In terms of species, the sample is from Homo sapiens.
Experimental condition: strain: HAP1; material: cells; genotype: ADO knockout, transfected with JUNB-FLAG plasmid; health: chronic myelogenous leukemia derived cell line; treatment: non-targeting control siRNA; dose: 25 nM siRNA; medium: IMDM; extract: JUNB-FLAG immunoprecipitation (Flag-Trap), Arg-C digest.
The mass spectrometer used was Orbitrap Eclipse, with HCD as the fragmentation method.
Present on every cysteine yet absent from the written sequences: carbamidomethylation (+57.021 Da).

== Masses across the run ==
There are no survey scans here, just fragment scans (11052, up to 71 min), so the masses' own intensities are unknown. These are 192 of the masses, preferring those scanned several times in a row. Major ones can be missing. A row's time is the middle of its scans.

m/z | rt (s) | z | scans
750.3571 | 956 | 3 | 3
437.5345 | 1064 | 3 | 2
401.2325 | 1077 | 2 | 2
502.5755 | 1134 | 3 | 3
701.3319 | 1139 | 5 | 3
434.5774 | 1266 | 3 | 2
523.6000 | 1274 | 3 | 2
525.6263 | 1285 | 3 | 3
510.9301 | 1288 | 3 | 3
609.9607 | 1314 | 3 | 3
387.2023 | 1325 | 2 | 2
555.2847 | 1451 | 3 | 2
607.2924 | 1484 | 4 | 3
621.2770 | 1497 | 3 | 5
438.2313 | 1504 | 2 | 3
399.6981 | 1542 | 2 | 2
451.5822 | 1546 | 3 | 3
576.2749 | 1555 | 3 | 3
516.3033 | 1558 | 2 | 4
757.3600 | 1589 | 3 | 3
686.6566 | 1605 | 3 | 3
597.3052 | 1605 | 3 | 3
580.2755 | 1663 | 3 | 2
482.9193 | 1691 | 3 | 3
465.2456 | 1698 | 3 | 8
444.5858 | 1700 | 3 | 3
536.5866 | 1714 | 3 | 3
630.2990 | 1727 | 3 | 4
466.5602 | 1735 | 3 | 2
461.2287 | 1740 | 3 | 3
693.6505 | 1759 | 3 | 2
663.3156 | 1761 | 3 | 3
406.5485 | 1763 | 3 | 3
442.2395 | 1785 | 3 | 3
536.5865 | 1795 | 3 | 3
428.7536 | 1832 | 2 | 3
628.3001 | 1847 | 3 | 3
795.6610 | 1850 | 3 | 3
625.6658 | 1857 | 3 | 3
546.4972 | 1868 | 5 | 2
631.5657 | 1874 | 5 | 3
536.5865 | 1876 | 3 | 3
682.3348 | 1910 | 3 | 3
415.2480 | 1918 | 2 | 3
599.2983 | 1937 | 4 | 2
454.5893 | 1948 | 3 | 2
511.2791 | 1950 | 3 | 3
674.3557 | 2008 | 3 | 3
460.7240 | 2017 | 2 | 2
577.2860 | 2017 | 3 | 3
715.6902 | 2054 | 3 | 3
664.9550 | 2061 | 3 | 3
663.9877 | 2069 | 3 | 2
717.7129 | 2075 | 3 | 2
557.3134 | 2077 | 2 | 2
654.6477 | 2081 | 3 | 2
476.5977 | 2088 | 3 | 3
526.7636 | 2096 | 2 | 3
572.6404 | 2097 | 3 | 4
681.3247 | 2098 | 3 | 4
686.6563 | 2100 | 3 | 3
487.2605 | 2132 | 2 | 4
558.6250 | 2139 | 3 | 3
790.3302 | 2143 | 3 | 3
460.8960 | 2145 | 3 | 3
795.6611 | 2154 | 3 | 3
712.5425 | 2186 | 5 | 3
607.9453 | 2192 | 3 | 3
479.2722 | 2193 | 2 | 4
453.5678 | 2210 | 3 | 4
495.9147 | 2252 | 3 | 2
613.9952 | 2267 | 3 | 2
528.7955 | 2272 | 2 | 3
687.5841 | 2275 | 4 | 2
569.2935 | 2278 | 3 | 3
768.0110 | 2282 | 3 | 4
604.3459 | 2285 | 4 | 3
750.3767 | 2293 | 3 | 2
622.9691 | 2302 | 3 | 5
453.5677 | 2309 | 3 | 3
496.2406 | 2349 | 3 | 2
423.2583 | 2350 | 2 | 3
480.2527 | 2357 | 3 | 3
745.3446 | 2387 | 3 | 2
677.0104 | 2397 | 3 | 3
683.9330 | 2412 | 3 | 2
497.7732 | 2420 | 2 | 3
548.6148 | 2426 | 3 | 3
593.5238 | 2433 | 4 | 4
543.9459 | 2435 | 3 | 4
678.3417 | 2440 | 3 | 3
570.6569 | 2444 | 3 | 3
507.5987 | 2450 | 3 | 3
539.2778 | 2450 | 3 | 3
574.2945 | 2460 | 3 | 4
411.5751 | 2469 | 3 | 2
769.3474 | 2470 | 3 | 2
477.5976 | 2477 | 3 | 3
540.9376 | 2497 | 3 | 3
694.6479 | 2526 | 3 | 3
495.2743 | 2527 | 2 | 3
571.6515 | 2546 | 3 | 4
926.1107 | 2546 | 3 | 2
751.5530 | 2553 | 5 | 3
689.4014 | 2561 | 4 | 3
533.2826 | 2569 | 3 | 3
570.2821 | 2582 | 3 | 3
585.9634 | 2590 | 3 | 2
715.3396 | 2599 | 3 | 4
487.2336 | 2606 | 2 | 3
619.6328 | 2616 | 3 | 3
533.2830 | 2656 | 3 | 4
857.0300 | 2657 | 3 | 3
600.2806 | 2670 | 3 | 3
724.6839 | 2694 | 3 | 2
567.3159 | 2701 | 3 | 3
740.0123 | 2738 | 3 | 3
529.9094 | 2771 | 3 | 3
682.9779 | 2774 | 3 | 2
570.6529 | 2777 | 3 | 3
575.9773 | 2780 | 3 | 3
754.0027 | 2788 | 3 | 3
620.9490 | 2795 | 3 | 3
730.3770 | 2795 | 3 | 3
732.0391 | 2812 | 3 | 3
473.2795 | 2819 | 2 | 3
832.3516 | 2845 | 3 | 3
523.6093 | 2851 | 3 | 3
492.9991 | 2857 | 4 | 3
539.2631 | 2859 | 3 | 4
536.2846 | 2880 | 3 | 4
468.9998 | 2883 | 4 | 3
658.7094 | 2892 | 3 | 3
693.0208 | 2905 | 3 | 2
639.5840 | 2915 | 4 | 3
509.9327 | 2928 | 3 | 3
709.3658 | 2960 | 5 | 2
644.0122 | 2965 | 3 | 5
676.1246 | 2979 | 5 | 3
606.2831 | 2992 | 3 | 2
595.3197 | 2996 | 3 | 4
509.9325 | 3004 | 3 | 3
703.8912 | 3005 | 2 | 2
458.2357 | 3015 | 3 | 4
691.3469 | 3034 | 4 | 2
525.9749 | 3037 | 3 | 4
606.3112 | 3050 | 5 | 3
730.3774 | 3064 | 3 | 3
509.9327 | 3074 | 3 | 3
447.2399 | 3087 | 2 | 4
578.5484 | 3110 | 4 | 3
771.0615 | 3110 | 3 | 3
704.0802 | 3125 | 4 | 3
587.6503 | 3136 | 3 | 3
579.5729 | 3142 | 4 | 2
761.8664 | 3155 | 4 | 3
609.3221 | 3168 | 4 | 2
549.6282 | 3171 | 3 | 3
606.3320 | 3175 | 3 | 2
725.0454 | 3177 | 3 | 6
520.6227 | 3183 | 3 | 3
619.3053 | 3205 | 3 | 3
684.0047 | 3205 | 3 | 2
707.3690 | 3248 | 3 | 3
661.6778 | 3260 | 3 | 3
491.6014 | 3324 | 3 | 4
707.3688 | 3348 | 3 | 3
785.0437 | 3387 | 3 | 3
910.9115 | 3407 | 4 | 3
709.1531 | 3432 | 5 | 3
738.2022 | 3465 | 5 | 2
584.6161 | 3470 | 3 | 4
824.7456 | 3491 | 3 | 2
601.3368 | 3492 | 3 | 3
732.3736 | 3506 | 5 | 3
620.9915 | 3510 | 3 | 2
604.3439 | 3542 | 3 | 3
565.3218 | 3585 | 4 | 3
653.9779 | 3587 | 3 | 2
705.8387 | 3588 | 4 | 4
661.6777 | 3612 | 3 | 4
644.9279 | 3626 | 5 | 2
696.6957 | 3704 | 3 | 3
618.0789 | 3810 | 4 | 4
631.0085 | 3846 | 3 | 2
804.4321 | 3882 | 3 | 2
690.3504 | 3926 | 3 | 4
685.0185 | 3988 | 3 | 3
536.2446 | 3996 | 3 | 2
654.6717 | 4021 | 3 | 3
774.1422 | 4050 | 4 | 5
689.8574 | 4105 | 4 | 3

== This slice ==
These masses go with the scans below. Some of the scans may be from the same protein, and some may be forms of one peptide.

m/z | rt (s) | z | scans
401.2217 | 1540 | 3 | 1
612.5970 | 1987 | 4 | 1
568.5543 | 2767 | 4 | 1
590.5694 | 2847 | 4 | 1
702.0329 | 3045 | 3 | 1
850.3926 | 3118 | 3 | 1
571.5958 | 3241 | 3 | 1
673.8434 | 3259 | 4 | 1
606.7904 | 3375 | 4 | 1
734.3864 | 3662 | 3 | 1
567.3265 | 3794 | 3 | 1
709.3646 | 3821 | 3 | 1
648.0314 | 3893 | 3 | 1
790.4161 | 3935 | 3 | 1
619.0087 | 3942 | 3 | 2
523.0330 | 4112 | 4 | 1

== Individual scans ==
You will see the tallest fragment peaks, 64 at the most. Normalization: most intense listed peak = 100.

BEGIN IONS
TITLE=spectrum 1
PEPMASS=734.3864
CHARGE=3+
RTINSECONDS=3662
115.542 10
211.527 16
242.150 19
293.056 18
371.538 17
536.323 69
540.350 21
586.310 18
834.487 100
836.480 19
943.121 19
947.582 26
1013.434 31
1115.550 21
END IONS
Sequence: LQKGLPEEDEDLGQIFTIR (0.90)
From: Zinc finger homeobox protein 3 (ZFHX3, Q15911)
Interpreted peaks: 242.150 b2, 536.323 y4, 540.350 b5, 834.487 y7, 947.582 y8

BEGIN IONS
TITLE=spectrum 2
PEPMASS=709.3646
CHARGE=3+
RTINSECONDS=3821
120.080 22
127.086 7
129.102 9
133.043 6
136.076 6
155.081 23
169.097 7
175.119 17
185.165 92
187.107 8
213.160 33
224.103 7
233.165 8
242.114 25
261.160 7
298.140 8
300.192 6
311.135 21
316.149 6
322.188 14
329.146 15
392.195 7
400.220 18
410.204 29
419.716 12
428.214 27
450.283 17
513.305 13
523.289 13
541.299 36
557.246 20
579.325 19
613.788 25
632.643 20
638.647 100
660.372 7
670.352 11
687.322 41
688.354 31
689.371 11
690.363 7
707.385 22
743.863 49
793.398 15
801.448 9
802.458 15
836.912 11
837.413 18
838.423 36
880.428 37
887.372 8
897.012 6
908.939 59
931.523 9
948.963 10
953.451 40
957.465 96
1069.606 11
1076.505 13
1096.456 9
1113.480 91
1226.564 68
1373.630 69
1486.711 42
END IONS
Sequence: VLPGSSVLFLCDMQEKFR (0.99)
From: Isochorismatase domain-containing protein 2 (ISOC2, Q96AB3)
Interpreted peaks: 120.080 imm. F, 127.086 internal PG-CO, 133.043 imm. C(cam), 155.081 internal PG, 169.097 internal SV-H2O, 175.119 y1, 185.165 a2, 187.107 internal SV, 213.160 b2, 224.103 internal PGS-H2O, 233.165 internal LF-CO, 242.114 internal PGS, 261.160 internal LF, 300.192 internal SVL, 322.188 y2, 329.146 internal PGSS, 419.716 y6^2, 428.214 internal PGSSV, 450.283 y3, 513.305 a6, 523.289 b6-H2O, 541.299 b6, 557.246 y8^2, 579.325 y4, 613.788 y9^2, 638.647 y16^3, 687.322 y10^2, 689.371 y5-H2O, 690.363 y5-NH3, 707.385 y5, 743.863 y11^2, 793.398 y12^2, 836.912 y13^2, 837.413 y13^2 isotope, 838.423 y6, 880.428 y14^2, 908.939 y15^2, 948.963 y16-NH3^2, 953.451 y7, 957.465 y16^2, 1096.456 y8-NH3, 1113.480 y8, 1226.564 y9, 1373.630 y10, 1486.711 y11

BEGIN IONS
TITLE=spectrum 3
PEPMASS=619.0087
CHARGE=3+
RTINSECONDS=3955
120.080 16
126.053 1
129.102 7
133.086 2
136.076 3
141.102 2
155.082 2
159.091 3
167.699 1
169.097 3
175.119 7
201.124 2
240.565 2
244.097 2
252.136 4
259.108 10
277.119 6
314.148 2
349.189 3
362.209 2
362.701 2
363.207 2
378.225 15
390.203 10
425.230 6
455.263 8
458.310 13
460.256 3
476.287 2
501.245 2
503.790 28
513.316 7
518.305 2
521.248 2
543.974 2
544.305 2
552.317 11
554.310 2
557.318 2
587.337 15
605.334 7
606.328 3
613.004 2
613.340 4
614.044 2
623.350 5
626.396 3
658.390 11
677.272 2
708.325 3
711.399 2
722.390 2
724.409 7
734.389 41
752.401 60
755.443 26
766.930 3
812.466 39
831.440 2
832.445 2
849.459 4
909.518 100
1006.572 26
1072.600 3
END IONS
Sequence: [+42.0106]-SFLKSFPPPGPAEGLLR (0.99)
From: Methylosome subunit pICln (CLNS1A, P54105)
Interpreted peaks: 120.080 imm. F, 141.102 internal PA-CO, 155.082 internal PG, 169.097 internal PA, 175.119 y1, 252.136 internal PPG, 259.108 b2-H2O, 277.119 b2, 349.189 internal PPPG, 362.209 a3, 363.207 internal KSF, 378.225 y7^2, 390.203 b3, 425.230 b7^2, 455.263 y9^2, 458.310 y4, 460.256 internal KSFP, 476.287 internal FLKS, 503.790 y10^2, 552.317 y11^2, 605.334 b5, 613.004 precursor-H2O^3, 613.340 precursor-NH3^3, 658.390 y6, 724.409 y14-H2O^2, 734.389 b6-H2O, 752.401 b6, 755.443 y7, 812.466 y8, 831.440 b7-H2O, 832.445 b16-NH3^2, 849.459 b7, 909.518 y9, 1006.572 y10

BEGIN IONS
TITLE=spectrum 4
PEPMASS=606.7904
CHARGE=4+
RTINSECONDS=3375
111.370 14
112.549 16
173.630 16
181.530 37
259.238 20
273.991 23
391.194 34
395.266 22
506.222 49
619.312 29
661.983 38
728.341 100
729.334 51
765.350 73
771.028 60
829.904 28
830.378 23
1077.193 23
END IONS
Sequence: LQAENRELRDLCCFLDSER (0.90)
From: Coiled-coil domain-containing protein 85B (CCDC85B, Q15834)
Interpreted peaks: 391.194 y3, 506.222 y4, 619.312 y5, 728.341 y17^3, 771.028 y18^3, 829.904 b13^2

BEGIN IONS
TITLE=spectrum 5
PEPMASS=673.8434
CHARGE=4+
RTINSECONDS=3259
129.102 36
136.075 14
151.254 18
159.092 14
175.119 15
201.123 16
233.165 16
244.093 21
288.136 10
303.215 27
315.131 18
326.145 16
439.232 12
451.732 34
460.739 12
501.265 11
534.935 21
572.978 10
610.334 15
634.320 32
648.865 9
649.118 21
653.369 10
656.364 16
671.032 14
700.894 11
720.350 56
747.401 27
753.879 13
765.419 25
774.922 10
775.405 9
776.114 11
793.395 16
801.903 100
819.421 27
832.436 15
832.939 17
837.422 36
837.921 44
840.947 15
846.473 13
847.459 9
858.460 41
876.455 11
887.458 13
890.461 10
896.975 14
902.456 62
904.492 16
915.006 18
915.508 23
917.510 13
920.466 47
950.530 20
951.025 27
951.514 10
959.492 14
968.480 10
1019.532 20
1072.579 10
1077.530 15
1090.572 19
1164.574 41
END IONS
Sequence: RYWVDVTVAPNNISCAVISEDKR (0.99)
From: Tripartite motif-containing protein 5 (TRIM5, Q9C035)
Interpreted peaks: 136.075 imm. Y, 159.092 imm. W, 175.119 y1, 201.123 internal VT, 303.215 y2, 326.145 internal PNN, 439.232 internal PNNI, 451.732 b7-H2O^2, 460.739 b7^2, 501.265 b8-H2O^2, 534.935 y14^3, 634.320 y5, 720.350 b5, 747.401 y6, 793.395 y14-NH3^2, 801.903 y14^2, 819.421 b6, 837.422 y15^2, 837.921 y15^2 isotope, 846.473 y7, 902.456 b7-H2O, 917.510 y8, 920.466 b7, 1019.532 b8, 1090.572 b9, 1164.574 y10

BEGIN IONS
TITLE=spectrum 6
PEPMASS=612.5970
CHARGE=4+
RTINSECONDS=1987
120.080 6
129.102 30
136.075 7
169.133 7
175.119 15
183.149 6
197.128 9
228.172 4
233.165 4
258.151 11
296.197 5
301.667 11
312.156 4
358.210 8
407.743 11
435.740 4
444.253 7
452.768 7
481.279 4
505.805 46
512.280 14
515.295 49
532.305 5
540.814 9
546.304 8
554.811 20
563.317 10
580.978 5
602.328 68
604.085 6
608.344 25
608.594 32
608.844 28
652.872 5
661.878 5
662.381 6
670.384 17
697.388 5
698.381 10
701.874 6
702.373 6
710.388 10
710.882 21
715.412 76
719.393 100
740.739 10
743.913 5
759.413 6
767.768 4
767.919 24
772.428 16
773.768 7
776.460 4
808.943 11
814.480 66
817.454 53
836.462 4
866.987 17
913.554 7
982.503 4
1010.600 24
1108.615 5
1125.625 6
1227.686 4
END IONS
Sequence: AGLLMALARLCFLLGRLCSRR (0.85)
From: SH3 domain and tetratricopeptide repeat-containing protein 1 (SH3TC1, Q8TE82)
Interpreted peaks: 120.080 imm. F, 175.119 y1, 358.210 internal LLM, 505.805 b10^2, 608.344 precursor-NH3^4, 608.594 precursor-NH3^4 isotope, 608.844 precursor-NH3^4 2nd isotope, 670.384 b7, 698.381 y17^3, 710.388 y11-H2O^2, 710.882 y11-NH3^2, 719.393 y11^2, 772.428 b14^2, 773.768 y19^3, 1010.600 b10

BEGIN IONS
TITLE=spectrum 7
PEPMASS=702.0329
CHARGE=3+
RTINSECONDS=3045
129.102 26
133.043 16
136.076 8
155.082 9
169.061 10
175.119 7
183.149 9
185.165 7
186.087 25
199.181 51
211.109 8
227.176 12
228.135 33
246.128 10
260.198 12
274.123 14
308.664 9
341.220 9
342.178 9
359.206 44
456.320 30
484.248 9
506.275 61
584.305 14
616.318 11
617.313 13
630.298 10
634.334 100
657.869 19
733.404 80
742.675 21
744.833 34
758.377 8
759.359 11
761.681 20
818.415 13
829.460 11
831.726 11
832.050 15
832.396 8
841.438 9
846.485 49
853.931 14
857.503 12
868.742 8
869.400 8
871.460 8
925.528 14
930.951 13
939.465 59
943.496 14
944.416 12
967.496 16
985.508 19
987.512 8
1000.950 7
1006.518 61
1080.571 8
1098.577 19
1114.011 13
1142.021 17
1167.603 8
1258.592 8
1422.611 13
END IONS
Sequence: VQLKQEDGSLCLVQFPSR (0.99)
From: Signal recognition particle 19 kDa protein (SRP19, P09132)
Interpreted peaks: 133.043 imm. C(cam), 175.119 y1, 211.109 b2-NH3, 228.135 b2, 246.128 internal LC-CO, 274.123 internal LC, 308.664 y5-H2O^2, 341.220 b3, 342.178 y3-NH3, 359.206 y3, 484.248 b9-H2O^2, 506.275 y4, 616.318 y5-H2O, 617.313 y5-NH3, 634.334 y5, 733.404 y6, 829.460 y7-NH3, 841.438 b7, 846.485 y7, 967.496 b9-H2O, 985.508 b9, 1006.518 y8, 1080.571 b10-H2O, 1098.577 b10

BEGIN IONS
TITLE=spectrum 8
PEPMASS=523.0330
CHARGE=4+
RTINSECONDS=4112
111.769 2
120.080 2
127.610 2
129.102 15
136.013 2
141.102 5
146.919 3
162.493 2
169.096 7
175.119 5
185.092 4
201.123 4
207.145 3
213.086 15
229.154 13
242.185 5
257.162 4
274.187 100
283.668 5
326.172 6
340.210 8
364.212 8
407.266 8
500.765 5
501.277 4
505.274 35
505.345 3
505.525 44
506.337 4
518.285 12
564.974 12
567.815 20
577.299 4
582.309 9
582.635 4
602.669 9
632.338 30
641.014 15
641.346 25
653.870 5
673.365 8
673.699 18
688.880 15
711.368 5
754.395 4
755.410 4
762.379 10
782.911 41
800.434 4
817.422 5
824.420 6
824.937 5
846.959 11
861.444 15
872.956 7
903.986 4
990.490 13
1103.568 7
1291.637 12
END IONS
Sequence: APDLKGMLEVFRELTDVR (0.99)
From: Tripartite motif-containing protein 5 (TRIM5, Q9C035)
Interpreted peaks: 120.080 imm. F, 141.102 a2, 169.096 b2, 175.119 y1, 185.092 internal PD-CO, 213.086 internal PD, 242.185 internal LK, 257.162 y2-NH3, 274.187 y2, 326.172 internal PDL, 505.274 y17^4, 505.525 y17^4 isotope, 518.285 y8^2, 564.974 y14^3, 567.815 y9^2, 602.669 y15^3, 632.338 y10^2, 641.014 y16^3, 641.346 y16^3 isotope, 673.365 y17^3, 673.699 y17^3 isotope, 688.880 y11^2, 754.395 y12^2, 782.911 y13^2, 800.434 b14^2, 846.959 y14^2

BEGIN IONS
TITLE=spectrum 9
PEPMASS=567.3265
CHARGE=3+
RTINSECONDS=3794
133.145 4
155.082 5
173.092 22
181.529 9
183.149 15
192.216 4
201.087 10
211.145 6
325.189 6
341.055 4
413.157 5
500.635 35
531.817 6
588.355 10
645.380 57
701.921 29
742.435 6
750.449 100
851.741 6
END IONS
Sequence: AEPLNLFRPFVLQR (0.90)
From: Inositol 1,4,5-trisphosphate receptor-interacting protein (ITPRIP, Q8IWB1)
Interpreted peaks: 173.092 a2, 183.149 internal PL-CO, 201.087 b2, 211.145 internal PL, 325.189 internal PLN, 500.635 y12^3, 531.817 y8^2, 588.355 y9^2, 645.380 y10^2, 701.921 y11^2, 742.435 y6-NH3, 750.449 y12^2

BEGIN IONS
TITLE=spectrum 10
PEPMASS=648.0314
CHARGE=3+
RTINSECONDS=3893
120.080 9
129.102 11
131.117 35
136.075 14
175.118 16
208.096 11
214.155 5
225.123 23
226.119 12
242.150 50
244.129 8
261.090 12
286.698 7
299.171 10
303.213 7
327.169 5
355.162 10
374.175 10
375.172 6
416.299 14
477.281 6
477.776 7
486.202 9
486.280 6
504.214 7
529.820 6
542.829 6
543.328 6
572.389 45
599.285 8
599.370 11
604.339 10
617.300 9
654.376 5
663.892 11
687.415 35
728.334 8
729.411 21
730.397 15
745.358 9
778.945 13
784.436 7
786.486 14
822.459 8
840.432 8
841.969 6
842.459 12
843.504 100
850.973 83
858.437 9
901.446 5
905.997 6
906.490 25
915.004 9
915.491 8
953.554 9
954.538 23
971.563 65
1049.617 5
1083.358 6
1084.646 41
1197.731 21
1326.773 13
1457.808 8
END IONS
Sequence: LQGSVMELLQGVDGVIKR (0.99)
From: Tripartite motif-containing protein 5 (TRIM5, Q9C035)
Interpreted peaks: 175.118 y1, 214.155 a2, 225.123 b2-NH3, 226.119 internal GSV-H2O, 242.150 b2, 244.129 internal GSV, 261.090 internal ME, 286.698 y5^2, 299.171 b3, 303.213 y2, 374.175 internal MEL, 375.172 internal GSVM, 416.299 y3, 477.281 y9-H2O^2, 477.776 y9-NH3^2, 542.829 y10^2, 543.328 y10^2 isotope, 572.389 y5, 599.285 b6-NH3, 599.370 y11^2, 663.892 y12^2, 687.415 y6, 728.334 b7-NH3, 729.411 y13^2, 745.358 b7, 778.945 y14^2, 786.486 y7, 822.459 y15^2, 840.432 b8-H2O, 841.969 y16-H2O^2, 842.459 y16-NH3^2, 843.504 y8, 850.973 y16^2, 858.437 b8, 905.997 y17-H2O^2, 906.490 y17-NH3^2, 915.004 y17^2, 953.554 y9-H2O, 954.538 y9-NH3, 971.563 y9, 1084.646 y10, 1197.731 y11, 1326.773 y12, 1457.808 y13

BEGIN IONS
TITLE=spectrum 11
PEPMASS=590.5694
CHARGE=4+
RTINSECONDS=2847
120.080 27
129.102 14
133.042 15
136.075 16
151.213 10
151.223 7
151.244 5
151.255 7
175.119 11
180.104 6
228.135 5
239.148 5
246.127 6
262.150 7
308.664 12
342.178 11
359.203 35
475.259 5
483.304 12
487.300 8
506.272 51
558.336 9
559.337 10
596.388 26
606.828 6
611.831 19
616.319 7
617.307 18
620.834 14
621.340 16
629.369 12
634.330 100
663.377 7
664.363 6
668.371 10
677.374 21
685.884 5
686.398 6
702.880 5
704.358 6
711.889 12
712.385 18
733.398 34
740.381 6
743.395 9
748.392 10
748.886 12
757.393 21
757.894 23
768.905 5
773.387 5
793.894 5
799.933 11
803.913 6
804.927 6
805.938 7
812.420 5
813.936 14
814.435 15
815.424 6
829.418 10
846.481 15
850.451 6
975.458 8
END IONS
Against scan 7, this peptide measures about 255.17 Da heavier. Shared peaks include that scan's y1, y3, y4, y5, y6 and y7. Shifted by that mass: that scan's b2 to 483.304 (b4 here), b3 to 596.388 (b5 here).
Sequence: VRVQLKQEDGSLCLVQFPSR (0.99)
From: Signal recognition particle 19 kDa protein (SRP19, P09132)
Interpreted peaks: 120.080 b2-NH3^2, 133.042 imm. C(cam), 175.119 y1, 180.104 y3^2, 228.135 internal VQ, 239.148 b2-NH3, 262.150 y2, 308.664 y5-H2O^2, 342.178 y3-NH3, 359.203 y3, 483.304 b4, 506.272 y4, 596.388 b5, 611.831 b11-H2O^2, 616.319 y5-H2O, 617.307 y5-NH3, 620.834 b11^2, 621.340 b11^2 isotope, 634.330 y5, 668.371 b12-H2O^2, 677.374 b12^2, 733.398 y6, 748.392 b13-H2O^2, 748.886 b13-NH3^2, 757.393 b13^2, 757.894 b13^2 isotope, 804.927 b14-H2O^2, 813.936 b14^2, 814.435 b14^2 isotope, 846.481 y7

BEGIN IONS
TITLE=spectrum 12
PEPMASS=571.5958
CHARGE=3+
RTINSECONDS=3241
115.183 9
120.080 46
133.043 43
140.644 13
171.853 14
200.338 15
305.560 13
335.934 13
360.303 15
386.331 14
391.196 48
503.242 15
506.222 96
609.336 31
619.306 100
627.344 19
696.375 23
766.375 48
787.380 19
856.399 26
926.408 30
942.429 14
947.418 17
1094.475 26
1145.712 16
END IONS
Against scan 4, the neutral mass is about 711.37 Da lighter. Recurring here: that scan's y3, y4 and y5.
Sequence: ELRDLCCFLDSER (0.99)
From: Coiled-coil domain-containing protein 85B (CCDC85B, Q15834)
Interpreted peaks: 120.080 imm. F, 133.043 imm. C(cam), 391.196 y3, 506.222 y4, 609.336 b5-H2O, 619.306 y5, 627.344 b5, 766.375 y6, 787.380 b6, 926.408 y7, 947.418 b7, 1094.475 b8

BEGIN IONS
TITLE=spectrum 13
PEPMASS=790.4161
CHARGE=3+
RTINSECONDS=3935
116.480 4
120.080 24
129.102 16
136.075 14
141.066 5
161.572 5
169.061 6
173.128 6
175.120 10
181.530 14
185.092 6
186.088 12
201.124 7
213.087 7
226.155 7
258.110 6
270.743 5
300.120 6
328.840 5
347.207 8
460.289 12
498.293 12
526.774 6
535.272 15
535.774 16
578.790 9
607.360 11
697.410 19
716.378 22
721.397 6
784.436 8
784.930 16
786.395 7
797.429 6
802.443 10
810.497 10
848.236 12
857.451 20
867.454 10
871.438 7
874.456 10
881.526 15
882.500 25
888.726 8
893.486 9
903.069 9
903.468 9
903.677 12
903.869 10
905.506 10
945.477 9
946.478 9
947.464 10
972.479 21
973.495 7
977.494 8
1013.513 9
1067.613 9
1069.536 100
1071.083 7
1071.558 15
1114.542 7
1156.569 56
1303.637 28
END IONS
Sequence: ANPKIGIGMLAFSPDSYFLATR (0.99)
From: WD repeat-containing protein WRAP73 (WRAP73, Q9P2S5)
Interpreted peaks: 120.080 imm. F, 136.075 imm. Y, 169.061 b2-NH3, 175.120 y1, 185.092 internal SP, 186.088 b2, 213.087 internal PD, 226.155 internal PK, 300.120 internal SPD, 347.207 y3, 460.289 y4, 498.293 b10^2, 535.272 y9^2, 535.774 y9^2 isotope, 578.790 y10^2, 607.360 y5, 857.451 y7, 882.500 b9, 946.478 b18-H2O^2, 972.479 y8, 1069.536 y9, 1156.569 y10, 1303.637 y11

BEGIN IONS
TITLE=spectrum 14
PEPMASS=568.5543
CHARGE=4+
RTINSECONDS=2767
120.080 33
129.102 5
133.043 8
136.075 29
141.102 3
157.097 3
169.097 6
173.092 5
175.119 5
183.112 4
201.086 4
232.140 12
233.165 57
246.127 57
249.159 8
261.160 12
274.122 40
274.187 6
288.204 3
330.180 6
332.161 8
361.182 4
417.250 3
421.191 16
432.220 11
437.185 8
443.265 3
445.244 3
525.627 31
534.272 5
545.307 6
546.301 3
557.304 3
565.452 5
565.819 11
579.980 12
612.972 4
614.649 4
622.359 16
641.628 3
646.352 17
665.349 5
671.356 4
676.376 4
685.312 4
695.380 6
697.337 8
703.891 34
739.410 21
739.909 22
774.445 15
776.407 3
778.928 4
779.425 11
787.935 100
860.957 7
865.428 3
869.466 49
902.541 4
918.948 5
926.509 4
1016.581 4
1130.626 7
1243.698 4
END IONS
Sequence: FICIYPAYLNNKKTIAEGR (0.99)
From: Signal recognition particle 19 kDa protein (SRP19, P09132)
Interpreted peaks: 120.080 imm. F, 133.043 imm. C(cam), 136.075 imm. Y, 141.102 internal PA-CO, 169.097 internal PA, 173.092 internal AE-CO, 175.119 y1, 201.086 internal AE, 232.140 y2, 233.165 a2, 246.127 internal IC-CO, 261.160 b2, 274.122 internal IC, 332.161 internal YPA, 361.182 y3, 421.191 b3, 432.220 y4, 437.185 internal CIY, 443.265 y8-NH3^2, 445.244 internal IYPA, 525.627 y14^3, 534.272 b4, 545.307 y5, 557.304 y10-NH3^2, 565.819 y10^2, 579.980 y15^3, 622.359 y11^2, 646.352 y6, 695.380 y12-NH3^2, 697.337 b5, 703.891 y12^2, 739.410 y13^2, 739.909 y13^2 isotope, 774.445 y7, 778.928 y14-H2O^2, 779.425 y14-NH3^2, 787.935 y14^2, 860.957 y15-NH3^2, 865.428 b7, 869.466 y15^2, 902.541 y8, 1016.581 y9, 1130.626 y10

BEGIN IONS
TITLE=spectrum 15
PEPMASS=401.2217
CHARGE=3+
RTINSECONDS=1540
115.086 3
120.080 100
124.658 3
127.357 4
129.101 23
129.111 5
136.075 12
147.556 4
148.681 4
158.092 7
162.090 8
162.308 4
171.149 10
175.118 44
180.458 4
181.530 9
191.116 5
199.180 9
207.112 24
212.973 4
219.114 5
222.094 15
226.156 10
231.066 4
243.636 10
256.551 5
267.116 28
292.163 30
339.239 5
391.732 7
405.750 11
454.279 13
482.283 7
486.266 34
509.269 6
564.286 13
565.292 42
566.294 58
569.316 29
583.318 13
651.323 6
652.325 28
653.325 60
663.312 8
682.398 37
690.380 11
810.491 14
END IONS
Sequence: MYPKLSGLHR (0.99)
From: Neuron navigator 1 (NAV1, Q8NEY1)
Interpreted peaks: 136.075 imm. Y, 158.092 y1-NH3, 175.118 y1, 267.116 a2, 339.239 internal PKL, 405.750 y7^2, 454.279 y8^2, 482.283 y4, 569.316 y5, 682.398 y6, 810.491 y7

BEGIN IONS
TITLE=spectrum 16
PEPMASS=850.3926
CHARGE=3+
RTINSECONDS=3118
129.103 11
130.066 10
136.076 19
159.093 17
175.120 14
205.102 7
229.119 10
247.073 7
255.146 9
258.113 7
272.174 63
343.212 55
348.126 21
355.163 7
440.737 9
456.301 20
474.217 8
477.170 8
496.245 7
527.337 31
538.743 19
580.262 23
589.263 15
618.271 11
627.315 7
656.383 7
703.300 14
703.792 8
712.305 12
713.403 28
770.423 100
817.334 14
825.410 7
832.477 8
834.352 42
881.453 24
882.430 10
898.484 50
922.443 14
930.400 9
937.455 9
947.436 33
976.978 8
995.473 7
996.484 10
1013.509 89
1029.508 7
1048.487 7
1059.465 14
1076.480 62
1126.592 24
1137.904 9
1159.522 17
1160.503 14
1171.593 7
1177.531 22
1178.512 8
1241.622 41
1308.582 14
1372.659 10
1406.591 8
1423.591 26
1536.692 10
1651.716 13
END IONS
Sequence: QSRMDTDLETMDLDQGGEALAPR (0.99)
From: U5 small nuclear ribonucleoprotein 200 kDa helicase (SNRNP200, O75643)
Interpreted peaks: 175.120 y1, 229.119 internal DL, 255.146 y2-NH3, 258.113 internal GEA, 272.174 y2, 343.212 y3, 348.126 internal MDT, 440.737 y9-H2O^2, 456.301 y4, 474.217 b8^2, 477.170 internal ETMD, 527.337 y5, 538.743 b9^2, 580.262 b10-H2O^2, 589.263 b10^2, 618.271 b5, 656.383 y6, 703.300 b12-H2O^2, 703.792 b12-NH3^2, 712.305 b12^2, 713.403 y7, 770.423 y8, 817.334 b7-NH3, 834.352 b7, 881.453 y9-NH3, 898.484 y9, 930.400 b8-NH3, 947.436 b8, 996.484 y10-NH3, 1013.509 y10, 1048.487 a9, 1059.465 b9-NH3, 1076.480 b9, 1126.592 y11, 1159.522 b10-H2O, 1160.503 b10-NH3, 1177.531 b10, 1241.622 y12, 1308.582 b11, 1372.659 y13, 1406.591 b12-NH3, 1423.591 b12, 1536.692 b13, 1651.716 b14

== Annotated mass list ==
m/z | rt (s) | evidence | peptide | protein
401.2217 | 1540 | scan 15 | MYPKLSGLHR | NAV1
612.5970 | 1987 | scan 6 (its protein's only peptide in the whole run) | AGLLMALARLCFLLGRLCSRR | SH3TC1 (rests on one peptide)
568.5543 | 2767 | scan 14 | FICIYPAYLNNKKTIAEGR | SRP19
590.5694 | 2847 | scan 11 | VRVQLKQEDGSLCLVQFPSR | SRP19
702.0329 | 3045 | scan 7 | VQLKQEDGSLCLVQFPSR | SRP19
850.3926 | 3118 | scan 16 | QSRMDTDLETMDLDQGGEALAPR | SNRNP200
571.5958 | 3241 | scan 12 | ELRDLCCFLDSER | CCDC85B
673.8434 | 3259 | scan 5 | RYWVDVTVAPNNISCAVISEDKR | TRIM5
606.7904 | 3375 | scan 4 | LQAENRELRDLCCFLDSER | CCDC85B
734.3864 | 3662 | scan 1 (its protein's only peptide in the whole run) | LQKGLPEEDEDLGQIFTIR | ZFHX3 (rests on one peptide)
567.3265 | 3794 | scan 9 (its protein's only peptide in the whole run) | AEPLNLFRPFVLQR | ITPRIP (rests on one peptide)
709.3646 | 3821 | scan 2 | VLPGSSVLFLCDMQEKFR | ISOC2
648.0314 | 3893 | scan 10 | LQGSVMELLQGVDGVIKR | TRIM5
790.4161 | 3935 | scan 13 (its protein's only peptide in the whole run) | ANPKIGIGMLAFSPDSYFLATR | WRAP73 (rests on one peptide)
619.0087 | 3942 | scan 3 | [+42.0106]-SFLKSFPPPGPAEGLLR | CLNS1A
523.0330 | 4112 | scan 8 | APDLKGMLEVFRELTDVR | TRIM5

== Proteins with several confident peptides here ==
- Scans 4 and 12: 2 peptides of Coiled-coil domain-containing protein 85B (CCDC85B, Q15834). These scans cover residues 70-88 of its 202 residues.
- Scans 5, 8 and 10: 3 peptides of Tripartite motif-containing protein 5 (TRIM5, Q9C035). These scans cover residues 239-256 and 278-318 of its 493 residues.
- Scans 7, 11 and 14: 3 peptides of Signal recognition particle 19 kDa protein (SRP19, P09132). These scans cover residues 15-33 and 82-101 of its 144 residues.